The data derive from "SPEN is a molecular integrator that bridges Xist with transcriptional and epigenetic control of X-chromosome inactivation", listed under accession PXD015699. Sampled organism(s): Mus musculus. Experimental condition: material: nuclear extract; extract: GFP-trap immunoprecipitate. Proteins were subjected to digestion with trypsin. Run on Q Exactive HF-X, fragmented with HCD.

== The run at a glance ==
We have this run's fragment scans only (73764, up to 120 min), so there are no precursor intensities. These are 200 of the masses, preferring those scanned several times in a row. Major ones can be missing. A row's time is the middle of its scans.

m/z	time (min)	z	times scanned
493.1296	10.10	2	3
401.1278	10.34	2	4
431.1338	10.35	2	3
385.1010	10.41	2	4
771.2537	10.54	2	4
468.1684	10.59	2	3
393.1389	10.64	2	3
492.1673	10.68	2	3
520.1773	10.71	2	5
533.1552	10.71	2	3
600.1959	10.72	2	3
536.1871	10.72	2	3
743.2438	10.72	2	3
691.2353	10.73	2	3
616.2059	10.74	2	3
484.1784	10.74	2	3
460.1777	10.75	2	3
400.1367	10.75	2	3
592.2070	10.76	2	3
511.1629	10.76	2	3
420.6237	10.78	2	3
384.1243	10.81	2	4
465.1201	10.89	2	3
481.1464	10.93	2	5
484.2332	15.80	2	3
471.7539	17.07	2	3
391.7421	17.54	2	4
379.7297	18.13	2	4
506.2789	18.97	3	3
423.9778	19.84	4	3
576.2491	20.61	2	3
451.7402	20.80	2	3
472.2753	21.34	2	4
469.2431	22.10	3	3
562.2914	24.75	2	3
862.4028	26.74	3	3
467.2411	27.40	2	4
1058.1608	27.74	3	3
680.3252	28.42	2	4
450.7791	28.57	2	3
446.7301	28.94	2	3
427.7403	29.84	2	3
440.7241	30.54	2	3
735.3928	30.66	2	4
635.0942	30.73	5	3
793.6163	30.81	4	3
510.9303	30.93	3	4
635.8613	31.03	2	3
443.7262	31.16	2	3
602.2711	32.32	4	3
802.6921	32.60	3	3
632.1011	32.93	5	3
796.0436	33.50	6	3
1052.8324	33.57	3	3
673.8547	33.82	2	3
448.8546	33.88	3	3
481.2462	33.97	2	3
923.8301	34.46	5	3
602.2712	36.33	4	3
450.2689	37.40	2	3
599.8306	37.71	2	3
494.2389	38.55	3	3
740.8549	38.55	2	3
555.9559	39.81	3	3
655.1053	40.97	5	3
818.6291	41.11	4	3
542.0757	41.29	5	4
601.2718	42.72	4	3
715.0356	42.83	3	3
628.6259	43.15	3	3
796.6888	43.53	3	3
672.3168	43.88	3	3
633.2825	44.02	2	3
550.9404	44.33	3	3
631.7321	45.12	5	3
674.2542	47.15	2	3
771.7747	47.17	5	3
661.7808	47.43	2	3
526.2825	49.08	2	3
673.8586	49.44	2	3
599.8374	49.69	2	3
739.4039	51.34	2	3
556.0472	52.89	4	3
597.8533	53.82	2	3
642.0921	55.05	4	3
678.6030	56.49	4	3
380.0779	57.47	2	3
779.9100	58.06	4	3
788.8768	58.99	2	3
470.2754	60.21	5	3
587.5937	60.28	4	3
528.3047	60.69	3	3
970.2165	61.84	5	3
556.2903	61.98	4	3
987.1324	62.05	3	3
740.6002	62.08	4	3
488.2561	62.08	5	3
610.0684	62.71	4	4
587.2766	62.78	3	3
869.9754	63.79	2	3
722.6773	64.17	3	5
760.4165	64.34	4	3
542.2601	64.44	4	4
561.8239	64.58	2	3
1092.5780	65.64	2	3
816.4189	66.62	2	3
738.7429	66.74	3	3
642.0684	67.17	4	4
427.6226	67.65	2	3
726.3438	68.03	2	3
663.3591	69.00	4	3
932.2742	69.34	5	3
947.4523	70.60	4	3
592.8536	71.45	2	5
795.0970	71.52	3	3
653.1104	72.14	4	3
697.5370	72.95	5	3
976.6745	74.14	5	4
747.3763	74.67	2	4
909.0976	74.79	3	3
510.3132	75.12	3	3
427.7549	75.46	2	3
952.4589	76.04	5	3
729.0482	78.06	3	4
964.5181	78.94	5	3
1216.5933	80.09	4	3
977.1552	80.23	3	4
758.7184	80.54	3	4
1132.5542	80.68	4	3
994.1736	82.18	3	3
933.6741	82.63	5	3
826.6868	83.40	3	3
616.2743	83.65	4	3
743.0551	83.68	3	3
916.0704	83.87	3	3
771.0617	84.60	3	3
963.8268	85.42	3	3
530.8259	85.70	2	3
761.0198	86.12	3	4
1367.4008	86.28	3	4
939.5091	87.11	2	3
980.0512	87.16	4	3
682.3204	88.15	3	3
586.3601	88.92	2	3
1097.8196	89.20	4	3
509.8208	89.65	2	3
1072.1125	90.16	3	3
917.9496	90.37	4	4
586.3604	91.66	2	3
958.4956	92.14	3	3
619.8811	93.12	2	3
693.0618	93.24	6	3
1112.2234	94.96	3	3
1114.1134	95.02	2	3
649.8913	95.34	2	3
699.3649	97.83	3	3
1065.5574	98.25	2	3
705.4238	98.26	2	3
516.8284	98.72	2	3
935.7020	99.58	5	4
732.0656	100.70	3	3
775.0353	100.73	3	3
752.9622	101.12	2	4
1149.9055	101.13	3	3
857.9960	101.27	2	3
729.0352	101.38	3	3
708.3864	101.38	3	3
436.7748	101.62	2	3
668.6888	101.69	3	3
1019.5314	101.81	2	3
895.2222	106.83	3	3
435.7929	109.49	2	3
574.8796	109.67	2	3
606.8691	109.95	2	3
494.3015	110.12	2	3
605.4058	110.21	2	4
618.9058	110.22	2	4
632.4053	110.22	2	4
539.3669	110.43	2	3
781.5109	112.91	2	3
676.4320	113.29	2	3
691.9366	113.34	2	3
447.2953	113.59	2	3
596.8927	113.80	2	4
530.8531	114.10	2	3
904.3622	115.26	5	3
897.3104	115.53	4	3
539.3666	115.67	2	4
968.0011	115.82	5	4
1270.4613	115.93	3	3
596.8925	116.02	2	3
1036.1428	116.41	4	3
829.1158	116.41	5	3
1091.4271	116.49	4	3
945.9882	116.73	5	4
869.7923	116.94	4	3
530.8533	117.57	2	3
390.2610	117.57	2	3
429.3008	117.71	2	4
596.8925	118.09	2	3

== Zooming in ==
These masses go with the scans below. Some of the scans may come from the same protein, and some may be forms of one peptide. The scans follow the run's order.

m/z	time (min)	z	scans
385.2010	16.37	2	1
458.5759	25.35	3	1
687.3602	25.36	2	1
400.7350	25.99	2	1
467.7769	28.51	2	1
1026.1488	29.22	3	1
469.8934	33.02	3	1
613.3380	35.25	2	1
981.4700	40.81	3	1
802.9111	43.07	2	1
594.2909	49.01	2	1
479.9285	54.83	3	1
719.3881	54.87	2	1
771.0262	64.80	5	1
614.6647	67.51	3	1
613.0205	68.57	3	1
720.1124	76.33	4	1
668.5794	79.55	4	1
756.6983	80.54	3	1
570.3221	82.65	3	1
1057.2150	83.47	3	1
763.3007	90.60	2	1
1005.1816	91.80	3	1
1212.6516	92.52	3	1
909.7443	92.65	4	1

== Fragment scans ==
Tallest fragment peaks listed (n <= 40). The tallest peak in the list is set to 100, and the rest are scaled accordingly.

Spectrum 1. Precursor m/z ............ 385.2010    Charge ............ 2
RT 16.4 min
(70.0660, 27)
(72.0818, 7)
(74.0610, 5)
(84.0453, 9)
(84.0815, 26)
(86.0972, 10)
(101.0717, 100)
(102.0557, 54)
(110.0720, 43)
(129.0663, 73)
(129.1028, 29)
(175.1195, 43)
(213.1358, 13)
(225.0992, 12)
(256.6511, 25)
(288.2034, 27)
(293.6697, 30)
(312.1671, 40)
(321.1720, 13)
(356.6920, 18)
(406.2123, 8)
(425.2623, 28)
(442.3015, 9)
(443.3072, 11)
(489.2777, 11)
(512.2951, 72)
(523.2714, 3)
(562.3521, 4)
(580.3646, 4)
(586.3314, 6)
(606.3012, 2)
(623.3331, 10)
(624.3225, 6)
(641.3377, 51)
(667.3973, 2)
Peak assignments:
ion	m/z
imm. E-H2O	84.0453
imm. L/I	86.0972
a2	101.0717
imm. E	102.0557
imm. H	110.0720
b2	129.0663
y1	175.1195
int. SH	225.0992
y4++	256.6511
y2	288.2034
y5-H2O++	312.1671
y5++	321.1720
y6++	356.6920
y3	425.2623
y4	512.2951
y5-H2O	623.3331
y5	641.3377
Proposed peptide: GAESHLR [99%]

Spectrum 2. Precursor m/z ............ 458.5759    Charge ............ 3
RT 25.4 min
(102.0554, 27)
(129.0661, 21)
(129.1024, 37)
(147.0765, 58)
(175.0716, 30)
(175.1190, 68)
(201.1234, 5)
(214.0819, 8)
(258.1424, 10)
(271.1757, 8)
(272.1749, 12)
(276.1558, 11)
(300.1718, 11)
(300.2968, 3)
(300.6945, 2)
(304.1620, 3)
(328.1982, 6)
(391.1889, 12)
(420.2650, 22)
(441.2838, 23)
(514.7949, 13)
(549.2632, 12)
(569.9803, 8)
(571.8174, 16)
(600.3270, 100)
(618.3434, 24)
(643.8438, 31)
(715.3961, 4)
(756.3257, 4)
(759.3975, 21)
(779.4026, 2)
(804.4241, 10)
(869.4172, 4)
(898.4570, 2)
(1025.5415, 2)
Peak assignments:
ion	m/z
imm. E	102.0554
a2	147.0765
b2	175.0716
y1	175.1190
int. LS	201.1234
b3-H2O	214.0819
y2	304.1620
y3	391.1889
y9++	514.7949
y5	549.2632
y10++	571.8174
y11++	600.3270
y12++	643.8438
y7	759.3975
Proposed peptide: SSGNIRPLSASER [99%]

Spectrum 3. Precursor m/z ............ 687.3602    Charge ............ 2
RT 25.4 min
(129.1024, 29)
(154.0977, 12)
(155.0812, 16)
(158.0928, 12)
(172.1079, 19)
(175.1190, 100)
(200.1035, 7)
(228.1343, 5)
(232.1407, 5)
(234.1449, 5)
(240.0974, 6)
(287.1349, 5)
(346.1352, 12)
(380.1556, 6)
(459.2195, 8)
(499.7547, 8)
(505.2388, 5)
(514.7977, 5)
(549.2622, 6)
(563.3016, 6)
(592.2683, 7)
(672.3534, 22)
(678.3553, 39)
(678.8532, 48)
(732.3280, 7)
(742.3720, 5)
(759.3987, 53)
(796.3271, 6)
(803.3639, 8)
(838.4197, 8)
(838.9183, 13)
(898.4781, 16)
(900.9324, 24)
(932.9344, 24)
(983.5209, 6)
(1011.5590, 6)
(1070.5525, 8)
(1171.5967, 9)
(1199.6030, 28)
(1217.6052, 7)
Same neutral mass as scan 2, at another charge and at about the same time. Shared peaks include scan 2's y1, y5, y7 and y9++.
Peak assignments:
ion	m/z
y1-NH3	158.0928
y1	175.1190
int. NI	228.1343
y2-NH3	287.1349
b4	346.1352
b5	459.2195
y9++	514.7977
y5	549.2622
y10-NH3++	563.3016
p-H2O++	678.3553
p-NH3++	678.8532
y7-NH3	742.3720
y7	759.3987
y8-NH3	898.4781
b10	983.5209
y9-NH3	1011.5590
b11	1070.5525
b12	1199.6030
Proposed peptide: SSGNIRPLSASER [99%]

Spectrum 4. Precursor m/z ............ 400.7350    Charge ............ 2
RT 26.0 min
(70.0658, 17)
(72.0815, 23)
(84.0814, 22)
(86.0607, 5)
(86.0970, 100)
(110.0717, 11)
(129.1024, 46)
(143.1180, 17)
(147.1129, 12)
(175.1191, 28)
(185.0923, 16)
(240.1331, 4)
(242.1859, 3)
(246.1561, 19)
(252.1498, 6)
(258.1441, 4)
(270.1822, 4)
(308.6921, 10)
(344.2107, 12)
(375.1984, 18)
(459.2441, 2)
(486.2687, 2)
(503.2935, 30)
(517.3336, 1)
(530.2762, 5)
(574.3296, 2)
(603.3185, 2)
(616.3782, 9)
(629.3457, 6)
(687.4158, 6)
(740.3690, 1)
Peak assignments:
ion	m/z
imm. K-NH3	84.0814
a1	86.0607
imm. L/I	86.0970
y1	175.1191
b2	185.0923
int. KE-H2O	240.1331
int. LK	242.1859
y2	246.1561
y4++	252.1498
int. KE	258.1441
a3	270.1822
y5++	308.6921
y6++	344.2107
y3	375.1984
y4-NH3	486.2687
y4	503.2935
y5	616.3782
y6	687.4158
Proposed peptide: (ac)-AALKEAR [99%]

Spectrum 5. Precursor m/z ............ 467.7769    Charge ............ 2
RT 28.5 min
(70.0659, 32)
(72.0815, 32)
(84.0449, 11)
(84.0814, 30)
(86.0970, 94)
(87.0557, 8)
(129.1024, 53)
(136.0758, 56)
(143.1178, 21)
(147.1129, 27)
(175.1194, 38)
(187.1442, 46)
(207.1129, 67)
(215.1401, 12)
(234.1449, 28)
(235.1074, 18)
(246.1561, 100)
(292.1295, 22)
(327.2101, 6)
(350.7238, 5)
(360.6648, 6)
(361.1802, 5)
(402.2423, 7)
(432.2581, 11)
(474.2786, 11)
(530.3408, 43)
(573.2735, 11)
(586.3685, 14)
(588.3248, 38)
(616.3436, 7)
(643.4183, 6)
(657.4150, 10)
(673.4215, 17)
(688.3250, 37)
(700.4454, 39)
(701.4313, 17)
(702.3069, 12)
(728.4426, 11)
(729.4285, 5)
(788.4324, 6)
Peak assignments:
ion	m/z
imm. K-NH3	84.0814
imm. L/I	86.0970
y1-H2O	129.1024
imm. Y	136.0758
y1	147.1129
a2	207.1129
b2	235.1074
b3	292.1295
y7++	350.7238
y8++	432.2581
y5	530.3408
y6	643.4183
y7	700.4454
b8	788.4324
Proposed peptide: AYGIGGLRK [99%]

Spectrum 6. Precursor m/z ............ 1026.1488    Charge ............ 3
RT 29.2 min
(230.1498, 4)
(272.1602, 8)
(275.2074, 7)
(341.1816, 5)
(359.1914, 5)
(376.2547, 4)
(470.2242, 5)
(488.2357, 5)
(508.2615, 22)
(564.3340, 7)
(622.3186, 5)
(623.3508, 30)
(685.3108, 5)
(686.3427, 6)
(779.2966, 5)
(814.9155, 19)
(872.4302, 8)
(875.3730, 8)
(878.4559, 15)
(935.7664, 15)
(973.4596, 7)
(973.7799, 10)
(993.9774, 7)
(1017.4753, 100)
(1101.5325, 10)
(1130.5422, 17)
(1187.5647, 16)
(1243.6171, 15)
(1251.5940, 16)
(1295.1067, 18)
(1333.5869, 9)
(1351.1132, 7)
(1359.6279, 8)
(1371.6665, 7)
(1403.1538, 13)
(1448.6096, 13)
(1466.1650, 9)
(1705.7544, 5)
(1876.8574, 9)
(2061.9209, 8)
Peak assignments:
ion	m/z
y4-H2O++	230.1498
b3	272.1602
y2	275.2074
b4-H2O	341.1816
b4	359.1914
y3	376.2547
b5-H2O	470.2242
b5	488.2357
y9++	508.2615
y5	564.3340
y11++	622.3186
b8-H2O	685.3108
y12++	686.3427
y15++	814.9155
y16++	872.4302
b10	875.3730
y8	878.4559
y27+++	935.7664
y28+++	973.4596
y18++	993.9774
y20++	1101.5325
y10	1130.5422
y22++	1187.5647
y11	1243.6171
y24++	1251.5940
y25++	1295.1067
b14	1333.5869
y26++	1359.6279
y27++	1403.1538
b15	1448.6096
b18	1705.7544
b21	2061.9209
Proposed peptide: TGLSESGAGDKSQDDSGLQLDHGQESTTKK [99%]

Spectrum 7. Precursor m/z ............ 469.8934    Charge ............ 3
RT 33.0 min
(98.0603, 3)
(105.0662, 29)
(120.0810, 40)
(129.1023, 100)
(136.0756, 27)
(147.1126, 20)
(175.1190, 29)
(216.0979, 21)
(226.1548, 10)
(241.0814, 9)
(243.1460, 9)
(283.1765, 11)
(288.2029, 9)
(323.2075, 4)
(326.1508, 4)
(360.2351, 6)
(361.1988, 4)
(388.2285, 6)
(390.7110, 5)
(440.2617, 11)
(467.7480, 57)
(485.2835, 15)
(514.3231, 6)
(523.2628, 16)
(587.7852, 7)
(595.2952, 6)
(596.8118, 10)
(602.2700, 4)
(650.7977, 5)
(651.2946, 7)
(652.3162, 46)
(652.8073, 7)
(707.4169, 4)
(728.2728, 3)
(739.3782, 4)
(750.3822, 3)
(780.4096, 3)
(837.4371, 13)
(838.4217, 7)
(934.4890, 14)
Peak assignments:
ion	m/z
imm. F	120.0810
y1	175.1190
b2	216.0979
int. GKG	243.1460
int. PGK	283.1765
y2	361.1988
y6++	390.7110
y8++	467.7480
y9-H2O++	523.2628
y10-H2O++	587.7852
y4	595.2952
y5	652.3162
y6	780.4096
y7	837.4371
y8	934.4890
Proposed peptide: SQEEPGKGSFWR [99%]

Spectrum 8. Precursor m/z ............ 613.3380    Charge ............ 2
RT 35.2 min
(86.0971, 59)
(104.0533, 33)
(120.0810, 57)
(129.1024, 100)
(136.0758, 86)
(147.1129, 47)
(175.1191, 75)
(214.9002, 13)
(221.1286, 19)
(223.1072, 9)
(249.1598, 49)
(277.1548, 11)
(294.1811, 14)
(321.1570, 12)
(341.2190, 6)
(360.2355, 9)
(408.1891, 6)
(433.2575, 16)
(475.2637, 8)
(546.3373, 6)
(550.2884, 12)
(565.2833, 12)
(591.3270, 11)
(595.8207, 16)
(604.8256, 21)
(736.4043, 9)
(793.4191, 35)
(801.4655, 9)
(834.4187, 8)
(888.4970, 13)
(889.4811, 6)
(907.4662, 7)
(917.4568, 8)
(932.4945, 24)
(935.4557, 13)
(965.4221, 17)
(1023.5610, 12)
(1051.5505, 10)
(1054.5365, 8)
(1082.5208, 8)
Peak assignments:
ion	m/z
imm. L/I	86.0971
imm. Y	136.0758
y1	175.1191
a2	249.1598
b2	277.1548
y2-NH3	321.1570
y3-NH3	408.1891
b3	433.2575
y8++	475.2637
p-NH3++	604.8256
y6	736.4043
y7	793.4191
b7	801.4655
b8	888.4970
y8-NH3	932.4945
a9	1023.5610
b9	1051.5505
Proposed peptide: YIRGPTLSYR [99%]

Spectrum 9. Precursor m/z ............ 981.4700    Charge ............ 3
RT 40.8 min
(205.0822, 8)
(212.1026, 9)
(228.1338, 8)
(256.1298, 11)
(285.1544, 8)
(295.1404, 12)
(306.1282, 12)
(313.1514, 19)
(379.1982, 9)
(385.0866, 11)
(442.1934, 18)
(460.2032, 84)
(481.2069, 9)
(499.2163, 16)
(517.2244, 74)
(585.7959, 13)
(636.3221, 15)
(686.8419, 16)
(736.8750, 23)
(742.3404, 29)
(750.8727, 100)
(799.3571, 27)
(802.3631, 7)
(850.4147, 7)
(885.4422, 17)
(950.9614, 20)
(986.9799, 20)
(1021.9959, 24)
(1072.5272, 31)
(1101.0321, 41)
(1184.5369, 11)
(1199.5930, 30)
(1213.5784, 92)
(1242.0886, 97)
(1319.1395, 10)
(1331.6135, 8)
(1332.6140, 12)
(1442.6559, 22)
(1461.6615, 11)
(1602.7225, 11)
Peak assignments:
ion	m/z
y2	205.0822
int. GPG	212.1026
int. TGP	256.1298
y3	306.1282
int. GPGT	313.1514
y5-H2O	442.1934
y5	460.2032
y6-H2O	499.2163
y6	517.2244
b11++	585.7959
b12++	636.3221
b13++	686.8419
y8	742.3404
b14++	750.8727
y9	799.3571
b17++	885.4422
b18++	950.9614
b20++	1021.9959
b21++	1072.5272
b22++	1101.0321
b24++	1213.5784
b25++	1242.0886
b27++	1319.1395
y16	1442.6559
Proposed peptide: R(me)SRVEEP(ox)GGTATTQPTAMAATGPQGPGTGE [40%]

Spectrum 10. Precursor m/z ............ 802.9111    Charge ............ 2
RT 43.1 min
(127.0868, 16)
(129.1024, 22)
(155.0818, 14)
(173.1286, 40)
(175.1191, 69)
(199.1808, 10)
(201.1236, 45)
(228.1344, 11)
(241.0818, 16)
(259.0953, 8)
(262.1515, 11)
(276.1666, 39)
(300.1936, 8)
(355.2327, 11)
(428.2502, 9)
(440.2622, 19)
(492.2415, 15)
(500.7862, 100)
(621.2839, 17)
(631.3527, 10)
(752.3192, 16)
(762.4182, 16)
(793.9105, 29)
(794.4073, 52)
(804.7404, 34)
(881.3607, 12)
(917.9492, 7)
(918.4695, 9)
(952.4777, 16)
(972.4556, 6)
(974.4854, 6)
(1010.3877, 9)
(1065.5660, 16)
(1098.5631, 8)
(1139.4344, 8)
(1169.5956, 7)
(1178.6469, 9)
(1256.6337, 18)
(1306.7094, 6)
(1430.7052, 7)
Peak assignments:
ion	m/z
a2	173.1286
y1	175.1191
b2	201.1236
y2	262.1515
y8++	500.7862
y5	631.3527
p-H2O++	793.9105
p-NH3++	794.4073
y9-NH3	1098.5631
y10-NH3	1169.5956
y11-NH3	1256.6337
b13	1430.7052
Proposed peptide: SLMSADNVRQQLSR [90%]

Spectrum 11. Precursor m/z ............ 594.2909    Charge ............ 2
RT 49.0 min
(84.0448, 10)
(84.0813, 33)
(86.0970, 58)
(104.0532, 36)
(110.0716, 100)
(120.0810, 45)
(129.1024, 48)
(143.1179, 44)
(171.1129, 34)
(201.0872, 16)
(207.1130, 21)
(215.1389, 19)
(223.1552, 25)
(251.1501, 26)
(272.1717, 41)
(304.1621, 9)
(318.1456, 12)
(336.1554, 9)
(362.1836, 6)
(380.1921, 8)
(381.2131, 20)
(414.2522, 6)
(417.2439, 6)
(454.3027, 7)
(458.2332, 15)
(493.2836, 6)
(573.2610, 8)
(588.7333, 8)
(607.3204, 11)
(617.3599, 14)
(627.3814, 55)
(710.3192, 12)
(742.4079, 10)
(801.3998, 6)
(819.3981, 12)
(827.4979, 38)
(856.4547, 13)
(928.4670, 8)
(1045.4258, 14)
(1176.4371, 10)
Peak assignments:
ion	m/z
imm. E-H2O	84.0448
imm. L/I	86.0970
imm. M	104.0532
b2	201.0872
y2	304.1621
y3	417.2439
y5	627.3814
y6	742.4079
y7	856.4547
Proposed peptide: EAMNDPLLER [99%]
Probably co-isolated: HLEINPDHPIVETLR/3 at m/z 594.99, with b2 251.1501, b3 380.1921, b5 607.3204, y5 617.3599, b7 819.3981, y7 827.4979

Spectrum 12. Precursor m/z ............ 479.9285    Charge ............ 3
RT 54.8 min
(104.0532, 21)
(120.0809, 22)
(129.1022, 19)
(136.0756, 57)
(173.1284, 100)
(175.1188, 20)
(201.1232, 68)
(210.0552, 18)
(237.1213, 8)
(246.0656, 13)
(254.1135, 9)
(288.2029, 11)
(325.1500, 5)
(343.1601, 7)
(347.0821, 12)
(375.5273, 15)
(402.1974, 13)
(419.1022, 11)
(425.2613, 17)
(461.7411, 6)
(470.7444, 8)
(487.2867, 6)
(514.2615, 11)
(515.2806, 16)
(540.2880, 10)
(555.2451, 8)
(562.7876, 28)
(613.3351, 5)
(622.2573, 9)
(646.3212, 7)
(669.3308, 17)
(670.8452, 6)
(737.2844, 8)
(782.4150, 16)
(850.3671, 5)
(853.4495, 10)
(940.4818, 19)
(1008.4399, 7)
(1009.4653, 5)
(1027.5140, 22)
Peak assignments:
ion	m/z
a2	173.1284
y1	175.1188
b2	201.1232
y2	288.2029
int. PSSA	343.1601
y10+++	375.5273
y3	425.2613
y8-H2O++	461.7411
y8++	470.7444
y9++	514.2615
y4	540.2880
y10++	562.7876
y5	669.3308
y6	782.4150
y7	853.4495
y8	940.4818
y9	1027.5140
Proposed peptide: SLLPSSALEDHLR [99%]

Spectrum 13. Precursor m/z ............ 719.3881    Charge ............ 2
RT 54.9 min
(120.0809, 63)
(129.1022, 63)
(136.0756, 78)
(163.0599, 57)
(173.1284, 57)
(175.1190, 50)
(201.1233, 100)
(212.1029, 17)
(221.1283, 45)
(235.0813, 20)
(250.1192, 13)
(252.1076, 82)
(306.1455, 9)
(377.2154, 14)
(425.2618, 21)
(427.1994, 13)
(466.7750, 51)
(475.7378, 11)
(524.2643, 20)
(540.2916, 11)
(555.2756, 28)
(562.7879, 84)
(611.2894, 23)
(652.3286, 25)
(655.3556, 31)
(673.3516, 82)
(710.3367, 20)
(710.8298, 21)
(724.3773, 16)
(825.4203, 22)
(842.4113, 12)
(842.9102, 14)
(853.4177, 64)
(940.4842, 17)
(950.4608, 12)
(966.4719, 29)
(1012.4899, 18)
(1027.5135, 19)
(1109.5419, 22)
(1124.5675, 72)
The same neutral mass as scan 12, at another charge and at about the same time. Recurring here: that scan's b2, y1, y3, y4, y8, y9 and y10++.
Peak assignments:
ion	m/z
a2	173.1284
y1	175.1190
b2	201.1233
y3	425.2618
y4	540.2916
y10++	562.7879
y8	940.4842
y9	1027.5135
y10	1124.5675
Proposed peptide: SLLPSSALEDHLR [99%]
Probably co-isolated: GGRPNEIEPPPPEMPPWQK/3 at m/z 719.36, with b6 611.2894, y5 655.3556, b7 724.3773, b8 853.4177, y8 1012.4899, y9 1109.5419

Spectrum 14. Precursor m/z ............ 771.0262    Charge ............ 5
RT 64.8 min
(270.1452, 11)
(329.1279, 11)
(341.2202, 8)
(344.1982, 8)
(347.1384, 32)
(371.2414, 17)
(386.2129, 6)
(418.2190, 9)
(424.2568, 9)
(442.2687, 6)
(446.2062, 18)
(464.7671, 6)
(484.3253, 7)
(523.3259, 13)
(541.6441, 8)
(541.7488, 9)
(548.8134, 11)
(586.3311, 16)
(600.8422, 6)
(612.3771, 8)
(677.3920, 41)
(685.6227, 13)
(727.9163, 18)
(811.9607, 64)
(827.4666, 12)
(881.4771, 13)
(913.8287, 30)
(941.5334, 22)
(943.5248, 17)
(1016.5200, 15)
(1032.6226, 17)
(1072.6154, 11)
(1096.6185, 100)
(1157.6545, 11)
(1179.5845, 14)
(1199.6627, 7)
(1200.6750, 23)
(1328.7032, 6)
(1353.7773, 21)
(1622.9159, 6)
Peak assignments:
ion	m/z
int. PAT	270.1452
int. SQM-H2O	329.1279
b3	341.2202
int. SQM	347.1384
y3	371.2414
b4-H2O	424.2568
b4	442.2687
y4	484.3253
b5-H2O	523.3259
y15+++	541.6441
b6	612.3771
y12++	677.3920
y13++	727.9163
y15++	811.9607
b8	827.4666
y27+++	941.5334
y8	943.5248
y10	1157.6545
y12	1353.7773
y15	1622.9159
Proposed peptide: VIQTVASQMAPGVPGHTVTILQPATPVTIGQHHLPVR [90%]

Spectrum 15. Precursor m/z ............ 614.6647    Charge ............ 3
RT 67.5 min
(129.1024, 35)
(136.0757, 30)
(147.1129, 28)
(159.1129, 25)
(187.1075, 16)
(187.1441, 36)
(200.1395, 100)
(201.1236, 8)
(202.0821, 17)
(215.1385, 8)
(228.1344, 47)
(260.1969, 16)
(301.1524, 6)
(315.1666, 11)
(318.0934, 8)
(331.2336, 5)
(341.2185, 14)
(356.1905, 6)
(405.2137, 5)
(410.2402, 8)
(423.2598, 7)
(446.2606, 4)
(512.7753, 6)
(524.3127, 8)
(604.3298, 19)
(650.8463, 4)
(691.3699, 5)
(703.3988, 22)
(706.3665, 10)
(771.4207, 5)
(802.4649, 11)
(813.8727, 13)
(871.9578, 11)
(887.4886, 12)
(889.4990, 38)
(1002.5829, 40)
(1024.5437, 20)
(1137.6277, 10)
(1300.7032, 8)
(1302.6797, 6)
Peak assignments:
ion	m/z
y1-H2O	129.1024
imm. Y	136.0757
y1	147.1129
a2	159.1129
b2	187.1075
y2	260.1969
b3	301.1524
int. SNL	315.1666
int. NLQ	356.1905
int. LQY	405.2137
y3	423.2598
y8++	512.7753
y4	524.3127
y10++	650.8463
y11-NH3++	706.3665
y12++	771.4207
y14++	871.9578
y7	887.4886
y8	1024.5437
y9	1137.6277
y10	1300.7032
Proposed peptide: VSNLQYLHSYLTYIK [99%]

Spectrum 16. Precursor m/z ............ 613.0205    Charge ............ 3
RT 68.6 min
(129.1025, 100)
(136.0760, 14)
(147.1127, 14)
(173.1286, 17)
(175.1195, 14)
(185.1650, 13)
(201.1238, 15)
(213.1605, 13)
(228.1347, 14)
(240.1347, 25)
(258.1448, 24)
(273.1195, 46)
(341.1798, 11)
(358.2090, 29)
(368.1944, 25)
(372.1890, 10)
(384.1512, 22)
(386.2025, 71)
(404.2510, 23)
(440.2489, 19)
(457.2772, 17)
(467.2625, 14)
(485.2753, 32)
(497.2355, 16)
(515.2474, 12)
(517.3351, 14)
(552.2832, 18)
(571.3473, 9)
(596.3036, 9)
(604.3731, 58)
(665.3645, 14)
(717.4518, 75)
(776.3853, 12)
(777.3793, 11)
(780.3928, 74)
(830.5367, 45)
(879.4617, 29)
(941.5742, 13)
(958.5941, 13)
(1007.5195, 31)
Peak assignments:
ion	m/z
y1-H2O	129.1025
y1	147.1127
int. LS-CO	173.1286
int. LS	201.1238
int. VQ	228.1347
b2-H2O	240.1347
b2	258.1448
y3	404.2510
y4	517.3351
b4	552.2832
y5	604.3731
b5	665.3645
y6	717.4518
b6	780.3928
y7	830.5367
b7	879.4617
y8-NH3	941.5742
y8	958.5941
b8	1007.5195
Proposed peptide: KEFFLDVQILSLKEK [99%]

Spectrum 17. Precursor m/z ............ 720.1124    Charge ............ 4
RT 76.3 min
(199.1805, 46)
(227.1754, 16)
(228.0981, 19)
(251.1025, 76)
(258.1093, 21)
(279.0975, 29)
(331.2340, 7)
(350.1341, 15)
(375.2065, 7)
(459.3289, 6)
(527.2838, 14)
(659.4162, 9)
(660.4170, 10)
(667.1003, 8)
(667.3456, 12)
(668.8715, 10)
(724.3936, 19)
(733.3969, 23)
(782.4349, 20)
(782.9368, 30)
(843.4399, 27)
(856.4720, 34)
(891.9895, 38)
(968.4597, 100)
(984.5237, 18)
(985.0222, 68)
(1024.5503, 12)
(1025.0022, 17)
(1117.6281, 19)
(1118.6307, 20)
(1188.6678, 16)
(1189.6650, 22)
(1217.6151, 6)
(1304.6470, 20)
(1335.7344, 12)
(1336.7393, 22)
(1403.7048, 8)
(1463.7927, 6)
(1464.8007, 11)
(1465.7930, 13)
Peak assignments:
ion	m/z
a2	251.1025
b2	279.0975
b3	350.1341
y6-H2O	782.4349
y22+++	843.4399
y8	1024.5503
Proposed peptide: DYALDGESGKVSNLQYLHSYLTYIK [60%]

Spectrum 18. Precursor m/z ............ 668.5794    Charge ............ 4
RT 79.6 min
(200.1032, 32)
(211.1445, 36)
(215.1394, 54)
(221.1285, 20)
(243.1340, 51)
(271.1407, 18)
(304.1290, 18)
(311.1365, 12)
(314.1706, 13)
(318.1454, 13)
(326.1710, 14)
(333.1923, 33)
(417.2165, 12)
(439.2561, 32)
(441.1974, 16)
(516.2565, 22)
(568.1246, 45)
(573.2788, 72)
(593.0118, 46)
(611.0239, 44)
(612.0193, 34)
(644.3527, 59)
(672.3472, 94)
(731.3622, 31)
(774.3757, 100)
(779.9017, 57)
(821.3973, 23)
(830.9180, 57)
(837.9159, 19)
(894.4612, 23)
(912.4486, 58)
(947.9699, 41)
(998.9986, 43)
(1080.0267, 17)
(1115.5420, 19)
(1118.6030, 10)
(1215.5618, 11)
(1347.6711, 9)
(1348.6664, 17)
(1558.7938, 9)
Peak assignments:
ion	m/z
a2	215.1394
b2	243.1340
int. AQA	271.1407
b3	314.1706
y2	333.1923
y12++	774.3757
y13++	830.9180
y14++	912.4486
y15++	947.9699
y17++	1080.0267
y18++	1115.5420
Proposed peptide: LEAQAYTAYLSGMLRFEHQEWK [90%]

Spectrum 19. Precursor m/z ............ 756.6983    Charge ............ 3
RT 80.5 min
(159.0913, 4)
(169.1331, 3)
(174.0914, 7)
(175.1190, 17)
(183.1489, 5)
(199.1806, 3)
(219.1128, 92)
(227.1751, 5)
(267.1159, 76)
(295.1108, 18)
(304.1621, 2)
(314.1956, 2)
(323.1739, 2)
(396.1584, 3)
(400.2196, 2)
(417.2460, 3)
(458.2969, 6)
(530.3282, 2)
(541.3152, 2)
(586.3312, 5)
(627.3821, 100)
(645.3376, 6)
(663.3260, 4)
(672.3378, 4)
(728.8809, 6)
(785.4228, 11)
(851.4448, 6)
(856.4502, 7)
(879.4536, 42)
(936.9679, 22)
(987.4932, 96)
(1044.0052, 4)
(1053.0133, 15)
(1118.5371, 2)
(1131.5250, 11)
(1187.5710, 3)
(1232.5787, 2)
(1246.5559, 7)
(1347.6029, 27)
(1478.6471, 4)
Relative to scan 11, the neutral mass is about 1080.51 Da heavier. Recurring here: scan 11's y2, y3, y5 and y7.
Peak assignments:
ion	m/z
y1	175.1190
int. LL-CO	199.1806
int. LL	227.1751
a2	267.1159
b2	295.1108
y2	304.1621
y5++	314.1956
b3	396.1584
y3-NH3	400.2196
y3	417.2460
y4	530.3282
y5	627.3821
y11++	672.3378
y12++	728.8809
y13++	785.4228
y7	856.4502
y15++	879.4536
y16++	936.9679
y8	987.4932
y18-H2O++	1044.0052
y18++	1053.0133
y10	1187.5710
Proposed peptide: YMTDGMLLREAMNDPLLER [99%]

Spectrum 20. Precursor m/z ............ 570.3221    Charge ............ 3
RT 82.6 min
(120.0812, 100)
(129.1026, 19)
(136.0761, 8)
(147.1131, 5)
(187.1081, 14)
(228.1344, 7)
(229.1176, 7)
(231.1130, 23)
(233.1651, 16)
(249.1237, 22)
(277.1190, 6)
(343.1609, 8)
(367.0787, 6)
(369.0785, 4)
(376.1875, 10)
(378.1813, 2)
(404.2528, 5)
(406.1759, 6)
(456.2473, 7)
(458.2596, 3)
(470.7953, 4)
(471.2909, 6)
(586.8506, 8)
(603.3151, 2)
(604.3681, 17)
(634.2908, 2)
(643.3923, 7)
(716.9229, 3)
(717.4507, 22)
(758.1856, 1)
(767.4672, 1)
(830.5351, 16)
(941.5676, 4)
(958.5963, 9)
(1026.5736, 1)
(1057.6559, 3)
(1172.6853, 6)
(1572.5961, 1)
Relative to scan 16, this peptide measures about 128.10 Da lighter. Shared peaks include that scan's y1, y3, y5, y6, y7 and y8.
Peak assignments:
ion	m/z
imm. F	120.0812
y1-H2O	129.1026
y1	147.1131
int. VQ	228.1344
int. LD	229.1176
a2	249.1237
b2	277.1190
int. DVQ	343.1609
int. FLD	376.1875
y3	404.2528
b3-H2O	406.1759
int. LDVQ	456.2473
int. SLKE	458.2596
y8-H2O++	470.7953
y8-NH3++	471.2909
y10++	586.8506
y5	604.3681
b5-H2O	634.2908
y11++	643.3923
y12++	716.9229
y6	717.4507
y7	830.5351
y8-NH3	941.5676
y8	958.5963
y9	1057.6559
y10	1172.6853
Proposed peptide: EFFLDVQILSLKEK [99%]

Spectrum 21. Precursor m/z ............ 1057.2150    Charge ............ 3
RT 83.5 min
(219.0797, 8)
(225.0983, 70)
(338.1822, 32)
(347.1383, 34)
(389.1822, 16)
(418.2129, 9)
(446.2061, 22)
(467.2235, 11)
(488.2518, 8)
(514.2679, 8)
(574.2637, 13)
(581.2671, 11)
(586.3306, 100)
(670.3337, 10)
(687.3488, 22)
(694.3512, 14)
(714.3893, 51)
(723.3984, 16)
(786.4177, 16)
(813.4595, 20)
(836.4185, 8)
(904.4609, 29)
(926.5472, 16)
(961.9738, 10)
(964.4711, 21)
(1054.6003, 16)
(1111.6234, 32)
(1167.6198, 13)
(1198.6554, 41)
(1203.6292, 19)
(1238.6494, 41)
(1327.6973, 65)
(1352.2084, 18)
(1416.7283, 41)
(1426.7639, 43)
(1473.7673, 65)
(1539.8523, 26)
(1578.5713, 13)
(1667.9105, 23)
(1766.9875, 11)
Peak assignments:
ion	m/z
b2	225.0983
b3	338.1822
b4	467.2235
b5	581.2671
b6	694.3512
y12-H2O++	714.3893
b8	836.4185
b11	1167.6198
y22++	1238.6494
y24++	1352.2084
y25++	1416.7283
Proposed peptide: SHIENIAAFLASQNEVPATPLEELTYRR [90%]

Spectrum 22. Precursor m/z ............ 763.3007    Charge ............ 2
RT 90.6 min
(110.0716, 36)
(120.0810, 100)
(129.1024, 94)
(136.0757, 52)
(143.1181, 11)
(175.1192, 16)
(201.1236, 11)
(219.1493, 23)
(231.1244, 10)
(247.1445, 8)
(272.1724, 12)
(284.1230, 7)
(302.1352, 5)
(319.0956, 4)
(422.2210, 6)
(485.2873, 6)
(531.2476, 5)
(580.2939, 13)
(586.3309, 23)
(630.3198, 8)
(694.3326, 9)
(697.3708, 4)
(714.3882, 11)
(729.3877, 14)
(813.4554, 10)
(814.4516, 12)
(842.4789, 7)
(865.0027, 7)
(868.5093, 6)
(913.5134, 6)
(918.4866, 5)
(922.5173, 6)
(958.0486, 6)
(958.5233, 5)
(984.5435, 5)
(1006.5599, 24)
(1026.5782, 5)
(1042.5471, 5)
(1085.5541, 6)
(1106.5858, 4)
Peak assignments: nothing assigned
Proposed peptide: unassigned
A peptide near this m/z would explain some peaks: TRTGDVVLAEPADFESLLLSRPVLEGLR/4 at m/z 764.17, with y1 175.1192, b6 630.3198, b7 729.3877, b8 842.4789, b9 913.5134, b10 1042.5471

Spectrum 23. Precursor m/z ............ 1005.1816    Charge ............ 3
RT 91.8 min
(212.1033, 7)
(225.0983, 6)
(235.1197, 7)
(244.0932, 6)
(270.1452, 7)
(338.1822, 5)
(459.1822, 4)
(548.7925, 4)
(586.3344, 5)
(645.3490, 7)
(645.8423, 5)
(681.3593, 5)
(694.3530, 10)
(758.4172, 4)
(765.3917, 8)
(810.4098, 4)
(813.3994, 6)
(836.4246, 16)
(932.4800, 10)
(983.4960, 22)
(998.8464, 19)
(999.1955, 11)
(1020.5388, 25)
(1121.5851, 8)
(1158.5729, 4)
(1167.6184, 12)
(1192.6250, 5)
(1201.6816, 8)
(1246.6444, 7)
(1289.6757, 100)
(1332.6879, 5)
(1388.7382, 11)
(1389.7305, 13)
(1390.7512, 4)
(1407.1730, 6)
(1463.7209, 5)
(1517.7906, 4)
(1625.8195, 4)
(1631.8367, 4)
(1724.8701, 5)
Compared with scan 21, the neutral mass is about 156.10 Da lighter. Recurring here: scan 21's b2, b3, b6, b8 and b11.
Peak assignments:
ion	m/z
b2	225.0983
int. EN	244.0932
int. PAT	270.1452
b3	338.1822
int. SQNE	459.1822
b10++	548.7925
y11++	645.3490
y5	681.3593
b6	694.3530
b7	765.3917
y6	810.4098
b15++	813.3994
b8	836.4246
b9	983.4960
y8	1020.5388
y9	1121.5851
b22-NH3++	1158.5729
b11	1167.6184
y10	1192.6250
y11	1289.6757
y12	1388.7382
y12 13C	1389.7305
y13	1517.7906
y14	1631.8367
b16	1724.8701
Proposed peptide: SHIENIAAFLASQNEVPATPLEELTYR [99%]

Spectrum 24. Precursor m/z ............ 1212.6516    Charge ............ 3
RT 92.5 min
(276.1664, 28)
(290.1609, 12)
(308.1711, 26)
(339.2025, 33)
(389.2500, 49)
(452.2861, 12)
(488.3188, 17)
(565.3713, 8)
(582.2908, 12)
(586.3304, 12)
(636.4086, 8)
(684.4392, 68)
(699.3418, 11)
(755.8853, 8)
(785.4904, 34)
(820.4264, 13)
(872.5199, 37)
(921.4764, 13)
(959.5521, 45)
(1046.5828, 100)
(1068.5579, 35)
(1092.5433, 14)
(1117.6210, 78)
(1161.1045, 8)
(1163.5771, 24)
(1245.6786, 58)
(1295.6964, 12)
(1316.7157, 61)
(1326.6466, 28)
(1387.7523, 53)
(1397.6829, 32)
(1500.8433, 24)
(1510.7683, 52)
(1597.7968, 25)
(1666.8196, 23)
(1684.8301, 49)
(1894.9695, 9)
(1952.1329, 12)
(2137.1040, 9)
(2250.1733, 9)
Peak assignments:
ion	m/z
y2	276.1664
b3-H2O	290.1609
b3	308.1711
int. PLQ	339.2025
y3	389.2500
int. PLQL	452.2861
y4	488.3188
int. PLQLL	565.3713
b12++	582.2908
int. PLQLLA	636.4086
y6	684.4392
b14++	699.3418
b15++	755.8853
y7	785.4904
b8	820.4264
y8	872.5199
b9	921.4764
y9	959.5521
y10	1046.5828
b21++	1068.5579
b11	1092.5433
y11	1117.6210
b12	1163.5771
y12	1245.6786
y13	1316.7157
b13	1326.6466
y14	1387.7523
b14	1397.6829
y15	1500.8433
b15	1510.7683
b16	1597.7968
b17-H2O	1666.8196
b17	1684.8301
b19	1894.9695
y19	1952.1329
Proposed peptide: HAVPTNSLTGNAYALSSPLQLLAAQASSSTPVVITR [99%]

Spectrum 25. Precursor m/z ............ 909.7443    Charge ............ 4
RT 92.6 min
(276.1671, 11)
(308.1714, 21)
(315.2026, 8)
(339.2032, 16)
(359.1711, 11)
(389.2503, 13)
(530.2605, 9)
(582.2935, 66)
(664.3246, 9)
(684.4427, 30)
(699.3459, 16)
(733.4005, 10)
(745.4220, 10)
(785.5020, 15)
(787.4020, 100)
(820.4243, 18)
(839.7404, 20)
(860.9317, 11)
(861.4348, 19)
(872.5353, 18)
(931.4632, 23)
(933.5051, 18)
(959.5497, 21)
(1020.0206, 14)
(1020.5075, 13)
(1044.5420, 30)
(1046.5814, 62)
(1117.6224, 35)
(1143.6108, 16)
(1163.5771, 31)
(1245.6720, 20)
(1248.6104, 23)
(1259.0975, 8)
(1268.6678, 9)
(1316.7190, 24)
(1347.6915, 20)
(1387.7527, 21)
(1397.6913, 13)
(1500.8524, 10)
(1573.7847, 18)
Same neutral mass as scan 24, in a different charge state and at about the same time. The peaks in common include scan 24's y8, y9, y10, y11, y12, y13, y14 and y15.
Peak assignments:
ion	m/z
y2	276.1671
b3	308.1714
int. PLQ	339.2032
y3	389.2503
b12++	582.2935
y6	684.4427
b14++	699.3459
y7	785.5020
b8	820.4243
y8	872.5353
y9	959.5497
y10	1046.5814
y11	1117.6224
b12	1163.5771
y12	1245.6720
y13	1316.7190
y14	1387.7527
b14	1397.6913
y15	1500.8524
Proposed peptide: HAVPTNSLTGNAYALSSPLQLLAAQASSSTPVVITR [90%]

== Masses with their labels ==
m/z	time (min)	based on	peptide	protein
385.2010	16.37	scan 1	GAESHLR	Pwwp3a
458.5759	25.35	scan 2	SSGNIRPLSASER	Pwwp3a
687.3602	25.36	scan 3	SSGNIRPLSASER	Pwwp3a
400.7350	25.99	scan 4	(ac)-AALKEAR	Ell
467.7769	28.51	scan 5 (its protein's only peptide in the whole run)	AYGIGGLRK	Dpf1 (rests on one peptide)
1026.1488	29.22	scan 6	TGLSESGAGDKSQDDSGLQLDHGQESTTKK	Pwwp3a
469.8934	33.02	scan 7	SQEEPGKGSFWR	Foxk1 (or a close relative)
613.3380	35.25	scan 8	YIRGPTLSYR	Pwwp3a
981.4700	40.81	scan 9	R(me)SRVEEP(ox)GGTATTQPTAMAATGPQGPGTGE (only a guess)	Foxk1, if the peptide is right
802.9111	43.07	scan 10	SLMSADNVRQQLSR	Dhx15
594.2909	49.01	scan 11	EAMNDPLLER	Dhx15
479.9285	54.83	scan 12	SLLPSSALEDHLR	Pwwp3a
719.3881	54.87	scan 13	SLLPSSALEDHLR	Pwwp3a
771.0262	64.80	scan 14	VIQTVASQMAPGVPGHTVTILQPATPVTIGQHHLPVR	Foxk1
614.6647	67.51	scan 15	VSNLQYLHSYLTYIK	Srp68
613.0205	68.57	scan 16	KEFFLDVQILSLKEK	Pwwp3a
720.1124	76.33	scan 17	DYALDGESGKVSNLQYLHSYLTYIK (uncertain)	Srp68, if the peptide is right
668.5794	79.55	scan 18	LEAQAYTAYLSGMLRFEHQEWK	Srp68
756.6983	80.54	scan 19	YMTDGMLLREAMNDPLLER	Dhx15
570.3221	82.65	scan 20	EFFLDVQILSLKEK	Pwwp3a
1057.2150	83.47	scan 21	SHIENIAAFLASQNEVPATPLEELTYRR	Pwwp3a
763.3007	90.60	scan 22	no label	-
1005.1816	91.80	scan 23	SHIENIAAFLASQNEVPATPLEELTYR	Pwwp3a
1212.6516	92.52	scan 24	HAVPTNSLTGNAYALSSPLQLLAAQASSSTPVVITR	Foxk1
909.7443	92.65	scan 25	HAVPTNSLTGNAYALSSPLQLLAAQASSSTPVVITR	Foxk1

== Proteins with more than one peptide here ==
- Scans 1, 2, 3, 6, 8, 12, 13, 16, 20, 21 and 23: 9 peptides of PWWP domain-containing DNA repair factor 3A (Pwwp3a, Q6DID5). These scans cover residues 34-48, 62-89, 163-175, 182-211, 275-287, 556-562 and 655-664 of its 682 residues.
- Scans 7, 14, 24 and 25: 3 peptides of Forkhead box protein K1 (Foxk1, P42128). These scans cover residues 355-366, 570-606 and 614-649 of its 719 residues. 1 of the peptides could also come from a close relative. Scan 9 may belong here too.
- Scans 10, 11 and 19: 3 peptides of ATP-dependent RNA helicase DHX15 (Dhx15, O35286). These scans cover residues 235-253 and 653-666 of its 795 residues.
- Scans 15 and 18: 2 peptides of Signal recognition particle subunit SRP68 (Srp68, Q8BMA6). These scans cover residues 183-204 and 372-386 of its 625 residues. Scan 17 may belong here too.